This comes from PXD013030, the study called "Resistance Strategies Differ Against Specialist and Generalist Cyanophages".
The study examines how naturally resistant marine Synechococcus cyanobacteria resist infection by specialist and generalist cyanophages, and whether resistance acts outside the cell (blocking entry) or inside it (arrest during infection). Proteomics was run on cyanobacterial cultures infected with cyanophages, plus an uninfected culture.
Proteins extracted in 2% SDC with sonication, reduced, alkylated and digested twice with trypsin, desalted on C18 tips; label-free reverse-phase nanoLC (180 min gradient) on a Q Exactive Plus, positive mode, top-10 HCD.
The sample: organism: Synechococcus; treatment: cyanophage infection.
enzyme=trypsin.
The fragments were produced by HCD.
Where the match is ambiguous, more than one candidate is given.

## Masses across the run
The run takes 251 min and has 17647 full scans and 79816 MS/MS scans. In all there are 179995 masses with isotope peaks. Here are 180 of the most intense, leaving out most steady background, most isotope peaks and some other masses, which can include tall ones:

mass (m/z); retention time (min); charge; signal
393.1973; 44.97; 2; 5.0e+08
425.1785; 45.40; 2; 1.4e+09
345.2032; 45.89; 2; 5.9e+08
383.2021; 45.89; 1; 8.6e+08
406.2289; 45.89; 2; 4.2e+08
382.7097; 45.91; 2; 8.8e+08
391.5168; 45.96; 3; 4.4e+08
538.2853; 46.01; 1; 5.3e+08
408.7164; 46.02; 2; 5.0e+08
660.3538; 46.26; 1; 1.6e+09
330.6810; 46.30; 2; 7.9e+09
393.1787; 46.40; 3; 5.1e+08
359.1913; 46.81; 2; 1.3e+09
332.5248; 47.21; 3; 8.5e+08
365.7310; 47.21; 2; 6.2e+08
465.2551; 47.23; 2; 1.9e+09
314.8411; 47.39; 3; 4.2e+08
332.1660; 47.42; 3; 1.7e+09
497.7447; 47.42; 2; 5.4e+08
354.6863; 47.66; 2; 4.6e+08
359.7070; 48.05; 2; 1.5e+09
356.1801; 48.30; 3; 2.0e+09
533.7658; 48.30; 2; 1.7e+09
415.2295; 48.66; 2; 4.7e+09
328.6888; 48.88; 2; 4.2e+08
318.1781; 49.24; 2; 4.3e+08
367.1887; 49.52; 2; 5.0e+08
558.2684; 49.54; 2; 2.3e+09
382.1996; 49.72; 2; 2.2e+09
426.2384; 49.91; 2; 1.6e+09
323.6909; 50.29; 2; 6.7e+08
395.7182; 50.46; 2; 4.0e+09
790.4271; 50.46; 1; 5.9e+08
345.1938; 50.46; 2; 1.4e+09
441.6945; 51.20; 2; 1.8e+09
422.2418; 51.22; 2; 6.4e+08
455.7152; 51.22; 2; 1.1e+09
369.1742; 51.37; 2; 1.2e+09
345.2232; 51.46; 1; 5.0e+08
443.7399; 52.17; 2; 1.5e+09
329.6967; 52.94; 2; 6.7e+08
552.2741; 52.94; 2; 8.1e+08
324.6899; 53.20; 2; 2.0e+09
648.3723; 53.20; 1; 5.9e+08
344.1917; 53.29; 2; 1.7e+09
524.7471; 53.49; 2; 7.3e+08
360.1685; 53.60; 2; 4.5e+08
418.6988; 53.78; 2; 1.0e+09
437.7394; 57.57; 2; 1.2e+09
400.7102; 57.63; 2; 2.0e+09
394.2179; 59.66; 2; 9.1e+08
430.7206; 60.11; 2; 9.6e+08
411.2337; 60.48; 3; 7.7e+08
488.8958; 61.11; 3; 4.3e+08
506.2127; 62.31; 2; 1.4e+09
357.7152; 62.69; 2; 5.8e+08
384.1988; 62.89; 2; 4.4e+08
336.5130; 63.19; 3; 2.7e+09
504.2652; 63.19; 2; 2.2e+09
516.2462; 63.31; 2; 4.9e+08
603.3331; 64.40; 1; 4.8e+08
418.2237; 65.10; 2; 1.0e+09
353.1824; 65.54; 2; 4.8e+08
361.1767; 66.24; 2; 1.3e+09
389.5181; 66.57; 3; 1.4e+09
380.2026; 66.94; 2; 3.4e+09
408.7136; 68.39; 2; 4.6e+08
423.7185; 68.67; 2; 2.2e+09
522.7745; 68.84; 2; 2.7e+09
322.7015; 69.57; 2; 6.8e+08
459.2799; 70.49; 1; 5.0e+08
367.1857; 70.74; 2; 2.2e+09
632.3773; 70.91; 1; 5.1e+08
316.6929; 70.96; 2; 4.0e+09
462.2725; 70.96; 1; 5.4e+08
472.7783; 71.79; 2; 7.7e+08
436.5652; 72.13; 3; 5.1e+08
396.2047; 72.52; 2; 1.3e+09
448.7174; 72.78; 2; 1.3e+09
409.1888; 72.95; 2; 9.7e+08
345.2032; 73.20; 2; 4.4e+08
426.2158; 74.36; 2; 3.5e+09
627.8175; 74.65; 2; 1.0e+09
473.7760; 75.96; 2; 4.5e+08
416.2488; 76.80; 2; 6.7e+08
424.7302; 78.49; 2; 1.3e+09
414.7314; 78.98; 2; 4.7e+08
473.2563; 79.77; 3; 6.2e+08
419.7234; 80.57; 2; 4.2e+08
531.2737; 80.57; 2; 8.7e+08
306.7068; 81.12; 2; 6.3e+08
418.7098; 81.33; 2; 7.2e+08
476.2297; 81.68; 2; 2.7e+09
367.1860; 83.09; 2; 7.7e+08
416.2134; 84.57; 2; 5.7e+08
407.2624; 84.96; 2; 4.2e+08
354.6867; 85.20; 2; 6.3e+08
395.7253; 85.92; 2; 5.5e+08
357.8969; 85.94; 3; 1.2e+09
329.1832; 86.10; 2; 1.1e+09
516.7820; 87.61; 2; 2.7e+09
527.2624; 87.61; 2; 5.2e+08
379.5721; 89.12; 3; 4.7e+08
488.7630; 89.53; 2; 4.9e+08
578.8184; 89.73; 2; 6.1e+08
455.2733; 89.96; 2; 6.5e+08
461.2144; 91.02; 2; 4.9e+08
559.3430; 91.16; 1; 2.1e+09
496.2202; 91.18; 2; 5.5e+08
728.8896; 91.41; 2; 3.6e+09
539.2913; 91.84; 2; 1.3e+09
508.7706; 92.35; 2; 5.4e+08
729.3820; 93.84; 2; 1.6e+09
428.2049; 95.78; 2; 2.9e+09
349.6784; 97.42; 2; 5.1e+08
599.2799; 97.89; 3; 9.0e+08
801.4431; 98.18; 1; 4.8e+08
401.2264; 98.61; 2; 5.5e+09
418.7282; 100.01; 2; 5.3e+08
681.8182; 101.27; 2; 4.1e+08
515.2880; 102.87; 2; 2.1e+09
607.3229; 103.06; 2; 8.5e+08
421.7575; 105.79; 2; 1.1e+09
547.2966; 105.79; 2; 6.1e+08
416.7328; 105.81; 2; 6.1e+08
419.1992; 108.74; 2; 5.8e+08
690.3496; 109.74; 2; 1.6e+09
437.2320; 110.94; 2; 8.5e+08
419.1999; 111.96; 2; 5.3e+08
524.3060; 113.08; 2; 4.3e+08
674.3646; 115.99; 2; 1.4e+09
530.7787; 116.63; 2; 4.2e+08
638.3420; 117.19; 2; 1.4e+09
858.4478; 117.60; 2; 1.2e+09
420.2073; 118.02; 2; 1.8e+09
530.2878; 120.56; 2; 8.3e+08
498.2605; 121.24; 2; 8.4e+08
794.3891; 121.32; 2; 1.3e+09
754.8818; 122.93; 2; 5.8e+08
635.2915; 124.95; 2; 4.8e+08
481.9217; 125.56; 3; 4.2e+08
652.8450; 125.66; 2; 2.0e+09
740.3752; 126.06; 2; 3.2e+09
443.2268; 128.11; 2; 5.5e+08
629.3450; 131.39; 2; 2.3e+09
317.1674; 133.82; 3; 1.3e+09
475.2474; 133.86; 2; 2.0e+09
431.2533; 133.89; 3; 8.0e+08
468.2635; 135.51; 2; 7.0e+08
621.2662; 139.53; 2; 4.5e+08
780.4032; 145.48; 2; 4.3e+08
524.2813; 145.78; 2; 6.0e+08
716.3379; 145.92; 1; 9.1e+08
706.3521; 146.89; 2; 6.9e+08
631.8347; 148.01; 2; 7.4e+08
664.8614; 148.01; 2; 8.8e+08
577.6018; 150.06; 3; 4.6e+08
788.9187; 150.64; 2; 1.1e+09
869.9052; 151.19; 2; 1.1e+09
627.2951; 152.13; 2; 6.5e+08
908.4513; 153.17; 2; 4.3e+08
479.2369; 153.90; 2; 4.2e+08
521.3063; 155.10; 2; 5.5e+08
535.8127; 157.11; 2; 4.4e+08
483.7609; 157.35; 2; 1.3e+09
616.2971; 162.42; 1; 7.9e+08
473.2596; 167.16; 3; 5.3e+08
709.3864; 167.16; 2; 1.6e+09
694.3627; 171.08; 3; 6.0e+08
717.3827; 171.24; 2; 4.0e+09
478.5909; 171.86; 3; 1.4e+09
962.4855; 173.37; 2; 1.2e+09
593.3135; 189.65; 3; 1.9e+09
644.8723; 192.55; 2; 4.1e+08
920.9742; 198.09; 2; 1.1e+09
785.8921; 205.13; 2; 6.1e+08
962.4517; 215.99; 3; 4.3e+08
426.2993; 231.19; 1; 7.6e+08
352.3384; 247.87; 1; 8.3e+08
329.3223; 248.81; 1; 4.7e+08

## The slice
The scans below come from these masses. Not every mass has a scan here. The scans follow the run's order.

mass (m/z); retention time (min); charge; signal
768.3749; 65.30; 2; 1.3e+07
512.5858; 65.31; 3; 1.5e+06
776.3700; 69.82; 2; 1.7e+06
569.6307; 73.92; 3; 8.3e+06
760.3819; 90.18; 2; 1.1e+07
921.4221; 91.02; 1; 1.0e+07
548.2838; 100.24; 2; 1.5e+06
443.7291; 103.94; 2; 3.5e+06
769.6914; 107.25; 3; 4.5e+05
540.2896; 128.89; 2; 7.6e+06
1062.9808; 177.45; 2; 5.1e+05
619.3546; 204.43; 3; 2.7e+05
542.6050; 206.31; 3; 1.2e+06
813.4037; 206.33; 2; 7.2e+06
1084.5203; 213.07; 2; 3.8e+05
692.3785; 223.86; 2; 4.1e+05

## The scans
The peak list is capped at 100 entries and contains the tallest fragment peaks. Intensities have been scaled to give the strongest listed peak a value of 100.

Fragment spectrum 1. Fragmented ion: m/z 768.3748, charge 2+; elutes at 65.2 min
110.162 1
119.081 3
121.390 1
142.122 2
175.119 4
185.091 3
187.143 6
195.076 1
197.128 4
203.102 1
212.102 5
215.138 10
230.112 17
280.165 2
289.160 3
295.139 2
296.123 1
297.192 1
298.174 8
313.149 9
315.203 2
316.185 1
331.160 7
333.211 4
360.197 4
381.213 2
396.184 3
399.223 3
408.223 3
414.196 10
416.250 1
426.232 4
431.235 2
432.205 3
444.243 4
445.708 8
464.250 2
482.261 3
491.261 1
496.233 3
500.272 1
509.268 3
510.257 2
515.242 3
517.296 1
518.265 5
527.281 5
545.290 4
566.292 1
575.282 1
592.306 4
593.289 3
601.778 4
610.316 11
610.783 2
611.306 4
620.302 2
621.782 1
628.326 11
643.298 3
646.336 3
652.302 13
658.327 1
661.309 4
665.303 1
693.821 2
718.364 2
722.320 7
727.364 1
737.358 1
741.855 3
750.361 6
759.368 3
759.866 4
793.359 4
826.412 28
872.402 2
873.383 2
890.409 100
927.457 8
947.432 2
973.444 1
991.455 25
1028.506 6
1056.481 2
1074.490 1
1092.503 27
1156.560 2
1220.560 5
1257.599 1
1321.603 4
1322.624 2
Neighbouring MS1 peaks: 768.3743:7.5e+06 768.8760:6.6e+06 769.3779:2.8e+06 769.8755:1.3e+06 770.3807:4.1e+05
What each peak is: y1 = 175.119, y2 = 289.160, y3 = 360.197, y4 = 431.235, y5 = 518.265, y6 = 665.303, y7 = 722.320, y8 = 793.359, y9 = 890.409, y9++ = 445.708, y10 = 991.455, y10++ = 496.233, y11 = 1092.503, y12 = 1220.560, y12++ = 610.783, y13 = 1321.603, y13++ = 661.309, b2 = 215.138, b3 = 316.185, b4 = 444.243, b5 = 545.290, b6 = 646.336, y7-CH4SO = 658.327, y9-CH4SO = 826.412, y9-H2O = 872.402, y9-NH3 = 873.383, y10-CH4SO = 927.457, y10-H2O = 973.444, y11-CH4SO = 1028.506, y11-H2O = 1074.490, y12-CH4SO = 1156.560, y12-H2O++ = 601.778, y13-H2O++ = 652.302, b2-H2O = 197.128, b3-H2O = 298.174, b4-H2O = 426.232, b5-H2O = 527.281, b6-H2O = 628.326, a2 = 187.143, a4 = 416.250, a5 = 517.296, prec-H2O++ = 759.368, prec-NH3++ = 759.866, internal TT-H2O = 185.091, internal TT = 203.102, internal TQ-H2O = 212.102, internal TQ = 230.112, internal TTQ-H2O = 313.149, internal TTQ = 331.160, internal TTQT = 432.205
Putative IDs:
1. LTTQTTPAGM(+15.99)SAANR (confidence 0.99)

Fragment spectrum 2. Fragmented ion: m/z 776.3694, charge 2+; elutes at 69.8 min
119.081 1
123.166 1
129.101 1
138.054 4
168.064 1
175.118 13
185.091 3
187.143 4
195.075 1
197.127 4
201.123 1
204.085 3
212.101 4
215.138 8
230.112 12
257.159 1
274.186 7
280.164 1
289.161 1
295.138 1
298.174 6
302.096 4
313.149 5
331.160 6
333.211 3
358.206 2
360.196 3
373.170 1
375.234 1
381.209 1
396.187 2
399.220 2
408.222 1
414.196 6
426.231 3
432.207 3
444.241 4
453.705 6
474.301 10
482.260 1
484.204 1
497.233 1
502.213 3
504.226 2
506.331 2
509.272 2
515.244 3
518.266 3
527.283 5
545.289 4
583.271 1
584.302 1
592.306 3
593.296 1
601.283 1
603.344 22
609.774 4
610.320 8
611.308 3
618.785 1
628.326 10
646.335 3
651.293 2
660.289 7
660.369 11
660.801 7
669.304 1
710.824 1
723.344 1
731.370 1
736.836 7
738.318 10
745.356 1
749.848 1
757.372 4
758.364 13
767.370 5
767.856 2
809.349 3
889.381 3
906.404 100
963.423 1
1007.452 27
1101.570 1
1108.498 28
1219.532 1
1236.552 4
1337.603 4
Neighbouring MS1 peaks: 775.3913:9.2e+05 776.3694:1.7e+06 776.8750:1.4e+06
Relative to scan 1, this peptide measures about 15.99 Da heavier. The peaks in common include scan 1's b2, b4, b5, b6, y1, y2, y3 and y5. Moved by the same mass, divided by the ion's charge: scan 1's y7 to 738.318, y8 to 809.349, y9 to 906.404, y9++ to 453.705, y10 to 1007.452.
What each peak is: y1 = 175.118, y2 = 289.161, y3 = 360.196, y5 = 518.266, y7 = 738.318, y8 = 809.349, y9 = 906.404, y9++ = 453.705, y10 = 1007.452, y10++ = 504.226, y11 = 1108.498, y12 = 1236.552, y12++ = 618.785, y13 = 1337.603, y13++ = 669.304, b2 = 215.138, b4 = 444.241, b5 = 545.289, b6 = 646.335, y9-NH3 = 889.381, y12-NH3 = 1219.532, y12-H2O++ = 609.774, y13-NH3++ = 660.801, y14-H2O++ = 710.824, b2-H2O = 197.127, b3-H2O = 298.174, b4-H2O = 426.231, b5-H2O = 527.283, b6-H2O = 628.326, a2 = 187.143, prec-H2O++ = 767.370, prec-NH3++ = 767.856, internal TQ-H2O = 212.101, internal TQ = 230.112, internal TTQ-H2O = 313.149, internal TTQ = 331.160, internal TTQT = 432.207
Putative IDs:
1. LTTQTTPAGM(+31.99)SAANR (confidence 0.90)

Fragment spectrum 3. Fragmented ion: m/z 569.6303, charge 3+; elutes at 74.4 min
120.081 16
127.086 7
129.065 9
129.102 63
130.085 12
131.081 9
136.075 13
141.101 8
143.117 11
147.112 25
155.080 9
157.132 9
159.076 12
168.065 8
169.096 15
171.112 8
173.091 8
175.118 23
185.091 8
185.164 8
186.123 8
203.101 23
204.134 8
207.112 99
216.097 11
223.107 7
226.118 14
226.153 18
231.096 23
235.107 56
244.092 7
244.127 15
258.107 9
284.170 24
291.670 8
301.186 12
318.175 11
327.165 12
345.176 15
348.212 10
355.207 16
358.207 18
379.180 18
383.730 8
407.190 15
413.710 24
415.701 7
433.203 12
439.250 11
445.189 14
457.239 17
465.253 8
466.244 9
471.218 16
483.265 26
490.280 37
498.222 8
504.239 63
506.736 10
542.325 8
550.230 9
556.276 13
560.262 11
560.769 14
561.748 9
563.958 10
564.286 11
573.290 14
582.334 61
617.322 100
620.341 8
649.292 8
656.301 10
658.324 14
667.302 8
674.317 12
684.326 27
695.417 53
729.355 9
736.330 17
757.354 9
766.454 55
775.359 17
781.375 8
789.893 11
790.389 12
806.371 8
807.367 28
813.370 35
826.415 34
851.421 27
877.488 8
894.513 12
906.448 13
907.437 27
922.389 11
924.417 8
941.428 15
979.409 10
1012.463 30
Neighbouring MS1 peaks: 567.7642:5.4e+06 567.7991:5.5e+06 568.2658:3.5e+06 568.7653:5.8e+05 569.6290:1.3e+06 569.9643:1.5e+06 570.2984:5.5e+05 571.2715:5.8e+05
What each peak is: y1 = 147.112, y2 = 284.170, y3 = 355.207, y4 = 483.265, y5 = 582.334, y5++ = 291.670, y6 = 695.417, y6++ = 348.212, y7 = 766.454, y7++ = 383.730, y8 = 894.513, y14++ = 789.893, b2 = 226.153, b6 = 684.326, b7 = 813.370, b7++ = 407.190, b8 = 941.428, b8++ = 471.218, b9 = 1012.463, b9++ = 506.736, y1-H2O = 129.102, y1-NH3 = 130.085, y4-H2O = 465.253, y8-NH3 = 877.488, y8-NH3++ = 439.250, y14-NH3++ = 781.375, b6-NH3 = 667.302, b9-NH3++ = 498.222, prec-NH3+++ = 563.958, y14++ 13C = 790.389
Putative IDs:
1. KPSQDQEQALVQAHK (confidence 0.99)

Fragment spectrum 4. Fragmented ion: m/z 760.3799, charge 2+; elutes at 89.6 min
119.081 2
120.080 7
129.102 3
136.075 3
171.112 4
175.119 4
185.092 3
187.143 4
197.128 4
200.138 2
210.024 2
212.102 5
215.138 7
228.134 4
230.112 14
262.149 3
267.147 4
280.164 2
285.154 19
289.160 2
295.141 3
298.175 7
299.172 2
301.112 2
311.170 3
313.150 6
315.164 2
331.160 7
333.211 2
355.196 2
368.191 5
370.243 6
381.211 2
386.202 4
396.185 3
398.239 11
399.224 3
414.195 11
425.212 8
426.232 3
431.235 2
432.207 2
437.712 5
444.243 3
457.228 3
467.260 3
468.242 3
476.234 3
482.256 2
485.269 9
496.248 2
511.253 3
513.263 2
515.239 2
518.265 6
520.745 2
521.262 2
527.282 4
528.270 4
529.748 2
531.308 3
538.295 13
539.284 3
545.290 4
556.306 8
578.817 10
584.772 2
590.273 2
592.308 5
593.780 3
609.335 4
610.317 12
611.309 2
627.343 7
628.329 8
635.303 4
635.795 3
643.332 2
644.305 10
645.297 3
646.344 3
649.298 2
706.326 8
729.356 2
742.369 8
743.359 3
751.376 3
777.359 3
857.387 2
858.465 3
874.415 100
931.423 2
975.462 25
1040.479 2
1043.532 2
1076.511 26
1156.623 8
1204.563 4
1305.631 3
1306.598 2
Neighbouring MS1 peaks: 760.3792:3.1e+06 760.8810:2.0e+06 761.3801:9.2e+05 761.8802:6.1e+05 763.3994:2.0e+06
Compared with scan 1, this peptide measures about 15.99 Da lighter. Recurring here: that scan's b2, b4, b5, b6, y1, y2, y4 and y5. Moved by the same mass, divided by the ion's charge: that scan's y6 to 649.298, y7 to 706.326, y8 to 777.359, y9 to 874.415, y9++ to 437.712.
What each peak is: y1 = 175.119, y2 = 289.160, y4 = 431.235, y5 = 518.265, y6 = 649.298, y7 = 706.326, y8 = 777.359, y9 = 874.415, y9++ = 437.712, y10 = 975.462, y11 = 1076.511, y12 = 1204.563, b2 = 215.138, b4 = 444.243, b5 = 545.290, b6 = 646.344, y9-NH3 = 857.387, y11-H2O++ = 529.748, y12-H2O++ = 593.780, y13-H2O++ = 644.305, b2-H2O = 197.128, b3-H2O = 298.175, b4-H2O = 426.232, b5-H2O = 527.282, b6-H2O = 628.329, a2 = 187.143, prec-H2O++ = 751.376, internal TQ-H2O = 212.102, internal TQ = 230.112, internal TTQ-H2O = 313.150, internal TTQ = 331.160, internal TTQT = 432.207
Putative IDs:
1. LTTQTTPAGMSAANR (confidence 0.99)

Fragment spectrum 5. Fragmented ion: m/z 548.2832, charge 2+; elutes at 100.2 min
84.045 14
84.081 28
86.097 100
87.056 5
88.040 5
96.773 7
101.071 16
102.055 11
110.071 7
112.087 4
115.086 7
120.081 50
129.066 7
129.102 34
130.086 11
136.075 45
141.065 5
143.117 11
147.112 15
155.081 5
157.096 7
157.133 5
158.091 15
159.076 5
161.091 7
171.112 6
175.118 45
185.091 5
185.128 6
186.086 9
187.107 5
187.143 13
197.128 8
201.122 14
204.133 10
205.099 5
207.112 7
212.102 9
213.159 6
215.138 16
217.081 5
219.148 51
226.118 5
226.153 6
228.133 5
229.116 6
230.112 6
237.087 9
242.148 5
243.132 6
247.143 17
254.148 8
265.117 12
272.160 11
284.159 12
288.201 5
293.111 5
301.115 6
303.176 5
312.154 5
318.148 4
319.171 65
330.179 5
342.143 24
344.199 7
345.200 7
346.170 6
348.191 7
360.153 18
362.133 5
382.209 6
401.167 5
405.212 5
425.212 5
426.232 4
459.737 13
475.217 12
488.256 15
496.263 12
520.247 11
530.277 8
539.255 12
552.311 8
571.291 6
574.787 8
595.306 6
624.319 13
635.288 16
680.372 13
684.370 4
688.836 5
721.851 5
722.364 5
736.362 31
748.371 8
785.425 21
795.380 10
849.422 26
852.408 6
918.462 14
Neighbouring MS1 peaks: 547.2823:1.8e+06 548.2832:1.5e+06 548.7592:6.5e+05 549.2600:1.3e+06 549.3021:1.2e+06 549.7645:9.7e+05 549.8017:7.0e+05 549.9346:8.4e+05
What each peak is: y1 = 175.118, y3 = 303.176, y5 = 488.256, y6 = 635.288, y6++ = 318.148, y7 = 748.371, y8 = 849.422, y8++ = 425.212, b2 = 247.143, b3 = 348.191, y1-NH3 = 158.091, y6-CH4SO = 571.291, y8-CH4SO = 785.425, b3-H2O = 330.179, a2 = 219.148, Imm-Q-NH3 = 84.045, Imm-L/I = 86.097, Imm-Q = 101.071, Imm-R-NH3 = 112.087, Imm-F = 120.081
Putative IDs:
1. FVTLM(+15.99)GQGAR (confidence 0.99)

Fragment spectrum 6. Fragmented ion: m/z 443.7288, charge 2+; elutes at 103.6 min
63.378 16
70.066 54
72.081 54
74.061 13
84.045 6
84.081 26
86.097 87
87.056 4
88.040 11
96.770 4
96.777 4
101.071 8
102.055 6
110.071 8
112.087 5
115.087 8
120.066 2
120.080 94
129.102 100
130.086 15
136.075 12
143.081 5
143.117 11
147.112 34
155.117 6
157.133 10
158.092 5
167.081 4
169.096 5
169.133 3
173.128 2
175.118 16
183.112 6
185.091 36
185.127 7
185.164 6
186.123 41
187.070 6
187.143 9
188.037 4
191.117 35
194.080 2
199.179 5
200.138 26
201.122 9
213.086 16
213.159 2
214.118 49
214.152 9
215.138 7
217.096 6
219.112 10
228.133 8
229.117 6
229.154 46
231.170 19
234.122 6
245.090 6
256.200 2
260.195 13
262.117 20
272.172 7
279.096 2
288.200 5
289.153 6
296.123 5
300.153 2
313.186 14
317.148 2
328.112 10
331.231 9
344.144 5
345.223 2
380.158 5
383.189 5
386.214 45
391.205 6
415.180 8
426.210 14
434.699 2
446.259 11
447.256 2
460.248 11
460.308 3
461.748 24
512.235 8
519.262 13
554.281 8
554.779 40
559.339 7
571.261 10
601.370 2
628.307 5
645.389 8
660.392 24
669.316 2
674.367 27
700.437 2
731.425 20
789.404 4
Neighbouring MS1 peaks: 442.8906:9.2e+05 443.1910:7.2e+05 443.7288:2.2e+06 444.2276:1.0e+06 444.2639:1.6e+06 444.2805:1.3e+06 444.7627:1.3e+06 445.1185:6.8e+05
What each peak is: y1 = 147.112, y2 = 260.195, y3 = 331.231, y4 = 446.259, y5 = 559.339, y6 = 674.367, y7++ = 386.214, b2 = 213.086, b3 = 328.112, y1-H2O = 129.102, y1-NH3 = 130.086, a1 = 88.040, a2 = 185.091, internal IDA = 300.153, internal DID = 344.144, internal DIDA = 415.180, internal PDIDA = 512.235, Imm-P = 70.066, Imm-K-NH3 = 84.081, Imm-L/I = 86.097
Putative IDs:
1. DPDIDAIK (confidence 0.99)

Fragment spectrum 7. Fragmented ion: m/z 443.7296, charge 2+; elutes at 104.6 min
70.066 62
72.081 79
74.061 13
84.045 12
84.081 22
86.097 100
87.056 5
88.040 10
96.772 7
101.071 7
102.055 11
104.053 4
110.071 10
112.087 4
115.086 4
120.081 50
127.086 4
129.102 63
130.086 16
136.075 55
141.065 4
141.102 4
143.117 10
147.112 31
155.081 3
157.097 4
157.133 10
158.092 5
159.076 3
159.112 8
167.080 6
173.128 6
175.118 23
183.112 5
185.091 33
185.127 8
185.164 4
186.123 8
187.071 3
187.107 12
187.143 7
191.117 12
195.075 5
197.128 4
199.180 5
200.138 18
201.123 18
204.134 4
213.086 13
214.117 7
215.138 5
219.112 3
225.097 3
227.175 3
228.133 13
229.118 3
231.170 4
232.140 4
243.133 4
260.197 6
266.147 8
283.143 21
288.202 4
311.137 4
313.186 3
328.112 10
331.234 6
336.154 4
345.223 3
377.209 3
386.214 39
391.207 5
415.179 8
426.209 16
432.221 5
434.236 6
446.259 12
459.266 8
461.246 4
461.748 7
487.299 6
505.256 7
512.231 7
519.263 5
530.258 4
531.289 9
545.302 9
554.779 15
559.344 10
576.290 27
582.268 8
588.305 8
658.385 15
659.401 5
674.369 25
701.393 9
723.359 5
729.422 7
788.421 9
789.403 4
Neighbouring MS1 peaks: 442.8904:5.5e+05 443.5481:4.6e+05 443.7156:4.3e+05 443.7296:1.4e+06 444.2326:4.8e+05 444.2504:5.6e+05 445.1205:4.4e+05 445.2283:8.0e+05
The same precursor as scan 6. Recurring here: scan 6's b3, y1, y2, y3, y4, y5, y6 and y7++.
What each peak is: y1 = 147.112, y2 = 260.197, y3 = 331.234, y4 = 446.259, y5 = 559.344, y6 = 674.369, y7++ = 386.214, b2 = 213.086, b3 = 328.112, y1-H2O = 129.102, y1-NH3 = 130.086, y7-H2O++ = 377.209, b2-H2O = 195.075, a1 = 88.040, a2 = 185.091, internal DIDA = 415.179, internal PDIDA = 512.231, Imm-P = 70.066, Imm-K-NH3 = 84.081, Imm-L/I = 86.097
Putative IDs:
1. DPDIDAIK (confidence 0.99)

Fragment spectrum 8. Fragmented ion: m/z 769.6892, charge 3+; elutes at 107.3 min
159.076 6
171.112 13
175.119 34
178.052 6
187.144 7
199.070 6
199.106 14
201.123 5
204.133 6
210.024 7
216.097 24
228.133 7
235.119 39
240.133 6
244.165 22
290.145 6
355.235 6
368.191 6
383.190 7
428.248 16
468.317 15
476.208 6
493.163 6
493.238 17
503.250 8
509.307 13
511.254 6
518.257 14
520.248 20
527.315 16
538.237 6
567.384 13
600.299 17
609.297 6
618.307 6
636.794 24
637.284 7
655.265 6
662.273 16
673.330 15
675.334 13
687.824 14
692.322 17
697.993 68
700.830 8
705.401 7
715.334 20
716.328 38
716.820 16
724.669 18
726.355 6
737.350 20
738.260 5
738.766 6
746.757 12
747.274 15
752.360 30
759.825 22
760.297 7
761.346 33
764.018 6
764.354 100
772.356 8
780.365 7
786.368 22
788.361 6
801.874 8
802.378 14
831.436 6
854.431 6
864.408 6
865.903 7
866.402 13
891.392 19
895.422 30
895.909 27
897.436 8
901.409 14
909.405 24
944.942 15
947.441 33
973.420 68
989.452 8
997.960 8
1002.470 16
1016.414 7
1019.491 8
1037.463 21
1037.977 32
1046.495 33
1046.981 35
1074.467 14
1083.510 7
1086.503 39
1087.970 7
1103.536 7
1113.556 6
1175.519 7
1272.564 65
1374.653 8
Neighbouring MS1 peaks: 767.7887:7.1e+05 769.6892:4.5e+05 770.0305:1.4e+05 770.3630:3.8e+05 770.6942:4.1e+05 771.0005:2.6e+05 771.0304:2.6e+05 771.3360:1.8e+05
What each peak is: y1 = 175.119, y7 = 854.431, y10 = 1113.556, y12 = 1374.653, y12++ = 687.824, y13++ = 737.350, y14++ = 801.874, y15++ = 865.903, y16++ = 947.441, y17++ = 997.960, y18++ = 1046.495, y18+++ = 697.993, b2 = 216.097, y17-NH3++ = 989.452, y18-NH3++ = 1037.977, b2-NH3 = 199.070, prec-NH3+++ = 764.018, y14++ 13C = 802.378, y15++ 13C = 866.402
Putative IDs:
1. TNPTYQEVC(+57.02)TGTTGH(+57.02)TEVVR (confidence 0.55)
2. TNPTYQEVC(+57.02)TGTTGHTE(+57.02)VVR (confidence 0.15)

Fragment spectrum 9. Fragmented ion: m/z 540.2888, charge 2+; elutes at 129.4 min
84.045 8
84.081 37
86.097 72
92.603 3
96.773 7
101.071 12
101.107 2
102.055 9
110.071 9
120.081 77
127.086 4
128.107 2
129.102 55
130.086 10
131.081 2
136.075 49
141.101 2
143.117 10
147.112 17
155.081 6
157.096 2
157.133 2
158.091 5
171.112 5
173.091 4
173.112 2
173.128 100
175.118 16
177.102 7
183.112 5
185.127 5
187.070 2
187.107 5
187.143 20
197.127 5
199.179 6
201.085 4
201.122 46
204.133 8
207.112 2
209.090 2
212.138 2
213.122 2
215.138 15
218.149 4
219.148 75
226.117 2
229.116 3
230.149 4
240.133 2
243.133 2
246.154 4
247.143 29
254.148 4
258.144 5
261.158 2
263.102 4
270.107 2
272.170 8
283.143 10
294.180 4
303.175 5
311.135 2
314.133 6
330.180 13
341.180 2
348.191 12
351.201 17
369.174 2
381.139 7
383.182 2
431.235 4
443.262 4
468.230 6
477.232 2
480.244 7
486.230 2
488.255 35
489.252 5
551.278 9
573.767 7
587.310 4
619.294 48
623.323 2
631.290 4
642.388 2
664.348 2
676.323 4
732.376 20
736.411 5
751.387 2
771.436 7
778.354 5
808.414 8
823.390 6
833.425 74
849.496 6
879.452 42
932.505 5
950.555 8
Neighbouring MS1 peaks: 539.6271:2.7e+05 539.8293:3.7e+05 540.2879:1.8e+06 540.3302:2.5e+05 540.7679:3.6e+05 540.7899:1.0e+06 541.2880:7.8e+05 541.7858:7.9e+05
Relative to scan 5, the neutral mass is about 15.99 Da lighter. Recurring here: scan 5's b2, b3, y1, y3 and y5. Shifted by that mass: that scan's y6 to 619.294, y7 to 732.376, y8 to 833.425.
What each peak is: y1 = 175.118, y2 = 246.154, y3 = 303.175, y4 = 431.235, y5 = 488.255, y6 = 619.294, y7 = 732.376, y8 = 833.425, b2 = 247.143, b3 = 348.191, y1-NH3 = 158.091, b3-H2O = 330.180, b4-H2O = 443.262, a2 = 219.148, internal VT-CO = 173.128, internal VT-H2O = 183.112, internal TL-CO = 187.143, internal TL-H2O = 197.127, internal VT = 201.122, internal TL = 215.138, Imm-Q-NH3 = 84.045, Imm-L/I = 86.097, Imm-Q = 101.071, Imm-F = 120.081
Putative IDs:
1. FVTLMGQGAR (confidence 0.99)

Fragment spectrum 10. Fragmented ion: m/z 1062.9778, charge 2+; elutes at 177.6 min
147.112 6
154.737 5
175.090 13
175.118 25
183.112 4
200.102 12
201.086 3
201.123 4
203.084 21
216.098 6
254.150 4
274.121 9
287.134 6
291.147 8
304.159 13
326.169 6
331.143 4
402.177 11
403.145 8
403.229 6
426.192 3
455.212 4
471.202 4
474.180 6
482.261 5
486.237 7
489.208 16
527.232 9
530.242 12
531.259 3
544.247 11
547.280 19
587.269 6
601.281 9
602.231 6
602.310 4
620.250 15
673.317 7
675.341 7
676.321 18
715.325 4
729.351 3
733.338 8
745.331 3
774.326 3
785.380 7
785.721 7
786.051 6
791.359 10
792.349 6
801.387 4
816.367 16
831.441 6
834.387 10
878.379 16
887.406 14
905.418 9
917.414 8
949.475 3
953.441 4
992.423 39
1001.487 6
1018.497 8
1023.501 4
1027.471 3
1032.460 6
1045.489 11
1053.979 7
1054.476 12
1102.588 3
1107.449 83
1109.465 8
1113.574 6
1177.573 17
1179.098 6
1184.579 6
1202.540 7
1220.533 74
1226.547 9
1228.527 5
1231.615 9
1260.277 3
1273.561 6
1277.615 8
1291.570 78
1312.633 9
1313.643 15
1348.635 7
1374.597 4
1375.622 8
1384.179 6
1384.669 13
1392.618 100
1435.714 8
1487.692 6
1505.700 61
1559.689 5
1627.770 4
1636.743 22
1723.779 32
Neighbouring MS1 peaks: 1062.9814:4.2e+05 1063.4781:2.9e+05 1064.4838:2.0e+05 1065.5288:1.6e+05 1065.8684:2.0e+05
What each peak is: y1 = 175.118, y2 = 304.159, y3 = 403.229, y5 = 547.280, y6 = 676.321, y7 = 791.359, y8 = 878.379, y9 = 992.423, y10 = 1107.449, y11 = 1220.533, y12 = 1291.570, y13 = 1392.618, y14 = 1505.700, y15 = 1636.743, y16 = 1723.779, b2 = 203.084, b3 = 274.121, b4 = 402.177, b5 = 489.208, b6 = 620.250, b7 = 733.338, b8 = 834.387, b9 = 905.418, b10 = 1018.497, y2-NH3 = 287.134, y7-NH3 = 774.326, y12-H2O = 1273.561, y13-H2O = 1374.597, y14-H2O = 1487.692, y17-H2O++ = 917.414, b5-H2O = 471.202, b7-H2O = 715.325, b8-H2O = 816.367, b9-H2O = 887.406, a2 = 175.090, prec-H2O++ = 1053.979, internal AQ = 200.102, internal QS = 216.098, internal MAQ = 331.143, prec-H2O++ 13C = 1054.476
Putative IDs:
1. AMAQSMLTALDNSDEGSVER (confidence 0.99)

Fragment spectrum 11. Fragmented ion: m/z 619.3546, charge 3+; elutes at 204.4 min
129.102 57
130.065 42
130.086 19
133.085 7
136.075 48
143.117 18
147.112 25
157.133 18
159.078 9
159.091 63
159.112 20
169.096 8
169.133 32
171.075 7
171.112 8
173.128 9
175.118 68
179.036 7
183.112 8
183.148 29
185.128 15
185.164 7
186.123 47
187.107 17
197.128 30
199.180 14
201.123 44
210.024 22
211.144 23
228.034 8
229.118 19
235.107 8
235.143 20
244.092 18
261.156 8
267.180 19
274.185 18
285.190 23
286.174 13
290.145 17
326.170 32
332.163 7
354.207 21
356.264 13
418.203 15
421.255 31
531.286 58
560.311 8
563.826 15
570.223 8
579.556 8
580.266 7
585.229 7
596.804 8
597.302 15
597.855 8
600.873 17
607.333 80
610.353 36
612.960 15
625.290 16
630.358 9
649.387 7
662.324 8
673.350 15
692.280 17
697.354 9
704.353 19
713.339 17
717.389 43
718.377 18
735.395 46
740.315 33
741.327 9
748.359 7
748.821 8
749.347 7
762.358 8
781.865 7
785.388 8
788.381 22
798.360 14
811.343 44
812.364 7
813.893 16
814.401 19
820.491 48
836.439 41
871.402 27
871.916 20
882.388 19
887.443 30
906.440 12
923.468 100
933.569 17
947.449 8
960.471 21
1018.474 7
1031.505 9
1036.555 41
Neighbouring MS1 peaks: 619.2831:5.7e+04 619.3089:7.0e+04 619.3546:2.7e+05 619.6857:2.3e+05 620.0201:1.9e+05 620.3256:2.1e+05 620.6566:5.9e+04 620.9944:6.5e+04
What each peak is: y1 = 175.118, y2 = 274.185, y3 = 421.255, y4 = 607.333, y5 = 735.395, y6 = 836.439, y7 = 923.468, y8 = 1036.555, b2 = 186.123, b3 = 285.190, b6 = 610.353, b7++ = 354.207, b8 = 820.491, b9 = 933.569, y7-NH3 = 906.440, b2-NH3 = 169.096, b3-H2O = 267.180, b4-NH3++ = 183.112, internal PVE = 326.170, internal PVEPLL = 649.387, Imm-W = 159.091
Putative IDs:
1. GKVPVEPLLSTQWFVR (confidence 0.99)
Probable second peptide in the scan: LM(+15.99)APLMDWAADTYGER, 3+, precursor 619.28. Ions: b3 = 332.163, y5 = 625.290, y6 = 740.315, y8 = 882.388

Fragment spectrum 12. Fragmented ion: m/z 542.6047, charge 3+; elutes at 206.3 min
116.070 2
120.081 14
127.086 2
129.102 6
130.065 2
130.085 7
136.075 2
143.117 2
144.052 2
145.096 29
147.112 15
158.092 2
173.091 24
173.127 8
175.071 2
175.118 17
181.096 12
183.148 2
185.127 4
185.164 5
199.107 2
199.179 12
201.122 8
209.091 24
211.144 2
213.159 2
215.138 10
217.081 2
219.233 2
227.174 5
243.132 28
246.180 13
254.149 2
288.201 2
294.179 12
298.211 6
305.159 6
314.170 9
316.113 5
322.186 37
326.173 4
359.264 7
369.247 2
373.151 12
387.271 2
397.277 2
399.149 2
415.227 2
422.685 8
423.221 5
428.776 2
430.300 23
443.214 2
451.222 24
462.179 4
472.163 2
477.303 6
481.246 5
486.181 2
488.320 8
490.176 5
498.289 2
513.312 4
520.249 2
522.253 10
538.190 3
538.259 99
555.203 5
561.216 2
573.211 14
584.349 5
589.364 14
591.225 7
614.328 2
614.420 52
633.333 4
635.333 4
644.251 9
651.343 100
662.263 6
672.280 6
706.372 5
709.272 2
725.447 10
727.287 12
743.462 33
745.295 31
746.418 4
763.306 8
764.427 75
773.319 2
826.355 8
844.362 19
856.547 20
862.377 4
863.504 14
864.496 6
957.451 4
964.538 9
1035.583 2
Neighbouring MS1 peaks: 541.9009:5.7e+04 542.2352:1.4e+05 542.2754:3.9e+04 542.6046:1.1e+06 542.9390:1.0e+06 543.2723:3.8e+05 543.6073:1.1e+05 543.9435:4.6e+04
What each peak is: y1 = 175.118, y2 = 322.186, y3 = 451.222, y4 = 538.259, y5 = 651.343, y5++ = 326.173, y6 = 764.427, y7 = 863.504, y8 = 964.538, y9 = 1035.583, b2 = 173.091, b5 = 462.179, b6 = 591.225, b7 = 662.263, b8 = 763.306, b9 = 862.377, y1-NH3 = 158.092, y2-NH3 = 305.159, y4-H2O = 520.249, y5-H2O = 633.333, y6-H2O = 746.418, b6-H2O = 573.211, b7-H2O = 644.251, b8-H2O = 745.295, b9-H2O = 844.362, b10-H2O = 957.451, a2 = 145.096, internal TV-CO = 173.127, internal SS = 175.071, internal VL-CO = 185.164, internal LL-CO = 199.179, internal TV = 201.122, internal VL = 213.159, internal SE = 217.081, internal LL = 227.174, internal DEA = 316.113, Imm-F = 120.081
Putative IDs:
1. TASSDEATVLLSEFR (confidence 0.99)

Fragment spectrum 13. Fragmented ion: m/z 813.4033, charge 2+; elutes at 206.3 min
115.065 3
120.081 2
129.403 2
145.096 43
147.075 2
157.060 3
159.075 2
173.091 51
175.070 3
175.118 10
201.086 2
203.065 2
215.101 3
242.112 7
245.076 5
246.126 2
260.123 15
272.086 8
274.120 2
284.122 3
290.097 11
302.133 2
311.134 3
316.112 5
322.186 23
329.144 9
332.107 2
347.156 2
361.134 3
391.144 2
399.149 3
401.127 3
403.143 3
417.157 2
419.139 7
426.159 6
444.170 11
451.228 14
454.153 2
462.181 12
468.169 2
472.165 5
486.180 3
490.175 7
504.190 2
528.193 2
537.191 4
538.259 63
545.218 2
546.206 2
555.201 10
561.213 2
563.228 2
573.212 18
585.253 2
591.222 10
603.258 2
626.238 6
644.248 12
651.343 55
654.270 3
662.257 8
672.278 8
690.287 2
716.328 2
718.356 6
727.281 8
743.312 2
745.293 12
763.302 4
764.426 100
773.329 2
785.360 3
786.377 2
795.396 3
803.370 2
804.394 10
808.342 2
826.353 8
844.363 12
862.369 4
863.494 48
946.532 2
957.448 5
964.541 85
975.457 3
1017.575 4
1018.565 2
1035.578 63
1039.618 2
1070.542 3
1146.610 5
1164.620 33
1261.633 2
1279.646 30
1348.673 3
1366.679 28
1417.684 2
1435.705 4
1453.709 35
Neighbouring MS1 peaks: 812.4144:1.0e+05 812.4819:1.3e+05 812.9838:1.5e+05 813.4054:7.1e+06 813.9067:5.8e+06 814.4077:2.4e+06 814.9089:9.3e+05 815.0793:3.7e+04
The same neutral mass as scan 12, in a different charge state and at about the same time. The peaks in common include scan 12's y2, y3, y4, y5, y6, y7, y8 and y9.
What each peak is: y1 = 175.118, y2 = 322.186, y3 = 451.228, y4 = 538.259, y5 = 651.343, y6 = 764.426, y7 = 863.494, y8 = 964.541, y9 = 1035.578, y10 = 1164.620, y11 = 1279.646, y12 = 1366.679, y13 = 1453.709, b2 = 173.091, b3 = 260.123, b4 = 347.156, b5 = 462.181, b6 = 591.222, b7 = 662.257, b8 = 763.302, b9 = 862.369, b10 = 975.457, y8-H2O = 946.532, y9-H2O = 1017.575, y10-H2O = 1146.610, y11-H2O = 1261.633, y12-H2O = 1348.673, y13-H2O = 1435.705, y13-H2O++ = 718.356, b3-H2O = 242.112, b4-H2O = 329.144, b5-H2O = 444.170, b6-H2O = 573.212, b7-H2O = 644.248, b8-H2O = 745.293, b9-H2O = 844.363, b10-H2O = 957.448, a2 = 145.096, a6 = 563.228, prec-H2O++ = 804.394, internal SS-CO = 147.075, internal SS-H2O = 157.060, internal AS = 159.075, internal SS = 175.070, internal EA = 201.086, internal SD = 203.065, internal DE = 245.076, internal SSD-H2O = 272.086, internal EAT-H2O = 284.122, internal SSD = 290.097, internal EAT = 302.133, internal DEA = 316.112, internal SDE = 332.107, internal ASSD = 361.134, internal SDEA = 403.143, internal DEAT = 417.157, internal SSDE = 419.139, Imm-F = 120.081
Putative IDs:
1. TASSDEATVLLSEFR (confidence 0.99)

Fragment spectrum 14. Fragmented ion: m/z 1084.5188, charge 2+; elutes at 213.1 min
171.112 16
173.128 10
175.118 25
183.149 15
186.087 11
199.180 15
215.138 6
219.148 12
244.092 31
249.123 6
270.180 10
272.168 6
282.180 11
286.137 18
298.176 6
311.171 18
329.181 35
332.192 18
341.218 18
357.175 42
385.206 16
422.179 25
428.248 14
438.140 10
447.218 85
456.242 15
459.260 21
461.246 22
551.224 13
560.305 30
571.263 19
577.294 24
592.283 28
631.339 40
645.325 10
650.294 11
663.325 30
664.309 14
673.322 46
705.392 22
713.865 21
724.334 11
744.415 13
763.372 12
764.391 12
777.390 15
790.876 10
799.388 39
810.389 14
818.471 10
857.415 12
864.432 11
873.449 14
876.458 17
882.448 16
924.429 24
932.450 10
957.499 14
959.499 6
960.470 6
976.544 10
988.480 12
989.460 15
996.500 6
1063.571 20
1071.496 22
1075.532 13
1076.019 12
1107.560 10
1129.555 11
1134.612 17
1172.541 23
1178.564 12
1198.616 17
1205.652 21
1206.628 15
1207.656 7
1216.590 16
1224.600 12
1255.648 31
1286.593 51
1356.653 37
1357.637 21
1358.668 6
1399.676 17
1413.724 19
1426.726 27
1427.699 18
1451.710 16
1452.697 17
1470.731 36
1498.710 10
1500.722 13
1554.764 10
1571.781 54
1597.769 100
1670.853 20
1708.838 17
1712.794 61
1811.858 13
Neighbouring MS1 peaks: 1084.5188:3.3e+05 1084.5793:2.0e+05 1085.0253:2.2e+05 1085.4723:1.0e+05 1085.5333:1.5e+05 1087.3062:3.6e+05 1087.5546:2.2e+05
What each peak is: y1 = 175.118, y3 = 422.179, y5 = 592.283, y6 = 663.325, y7 = 810.389, y8 = 924.429, y9 = 1071.496, y10 = 1172.541, y11 = 1286.593, y12 = 1399.676, y13 = 1500.722, y14 = 1597.769, y14++ = 799.388, y15 = 1712.794, y16 = 1811.858, b3 = 244.092, b4 = 357.175, b5 = 456.242, b6 = 571.263, b9 = 882.448, b10 = 996.500, b13 = 1358.668, y14-NH3++ = 790.876, b9-H2O = 864.432, a4 = 329.181, a5 = 428.248, prec-NH3++ = 1076.019, internal GLV = 270.180, internal DGL = 286.137, internal DGLV = 385.206
Putative IDs:
1. ADGLVDPTLNTFNFAGIC(+57.02)SR (confidence 0.99)

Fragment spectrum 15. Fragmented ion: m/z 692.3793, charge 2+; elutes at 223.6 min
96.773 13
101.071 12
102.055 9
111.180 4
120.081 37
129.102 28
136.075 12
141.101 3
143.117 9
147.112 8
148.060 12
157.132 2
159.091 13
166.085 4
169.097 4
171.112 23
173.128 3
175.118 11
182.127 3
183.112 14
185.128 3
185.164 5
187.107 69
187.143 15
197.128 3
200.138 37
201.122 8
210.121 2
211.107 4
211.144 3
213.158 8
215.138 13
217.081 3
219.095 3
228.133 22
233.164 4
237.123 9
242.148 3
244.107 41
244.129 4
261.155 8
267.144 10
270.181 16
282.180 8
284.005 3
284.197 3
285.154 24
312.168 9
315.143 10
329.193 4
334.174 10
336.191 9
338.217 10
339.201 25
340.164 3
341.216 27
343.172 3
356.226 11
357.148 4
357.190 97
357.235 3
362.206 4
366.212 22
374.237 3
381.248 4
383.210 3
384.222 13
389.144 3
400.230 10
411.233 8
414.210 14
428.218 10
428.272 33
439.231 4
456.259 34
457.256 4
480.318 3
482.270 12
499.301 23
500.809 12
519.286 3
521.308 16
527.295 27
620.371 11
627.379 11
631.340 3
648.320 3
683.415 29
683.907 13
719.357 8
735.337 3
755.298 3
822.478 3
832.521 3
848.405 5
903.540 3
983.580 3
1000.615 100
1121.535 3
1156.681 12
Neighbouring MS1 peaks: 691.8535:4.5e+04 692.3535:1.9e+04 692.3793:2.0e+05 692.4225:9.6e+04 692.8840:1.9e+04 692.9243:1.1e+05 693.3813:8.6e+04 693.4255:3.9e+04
What each peak is: -
Putative IDs: unknown

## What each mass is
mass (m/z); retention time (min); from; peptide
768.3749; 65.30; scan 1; LTTQTTPAGM(+15.99)SAANR
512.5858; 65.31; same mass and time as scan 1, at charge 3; LTTQTTPAGM(+15.99)SAANR
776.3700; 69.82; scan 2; LTTQTTPAGM(+31.99)SAANR
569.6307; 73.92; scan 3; KPSQDQEQALVQAHK
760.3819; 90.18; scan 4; LTTQTTPAGMSAANR
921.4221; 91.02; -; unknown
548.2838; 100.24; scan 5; FVTLM(+15.99)GQGAR
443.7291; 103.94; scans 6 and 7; DPDIDAIK
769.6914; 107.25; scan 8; TNPTYQEVC(+57.02)TGTTGH(+57.02)TEVVR (uncertain)
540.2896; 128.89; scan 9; FVTLMGQGAR
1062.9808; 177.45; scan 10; AMAQSMLTALDNSDEGSVER
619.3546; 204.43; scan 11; GKVPVEPLLSTQWFVR
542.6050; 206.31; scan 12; TASSDEATVLLSEFR
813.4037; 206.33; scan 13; TASSDEATVLLSEFR
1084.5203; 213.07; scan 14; ADGLVDPTLNTFNFAGIC(+57.02)SR
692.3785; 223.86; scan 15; unknown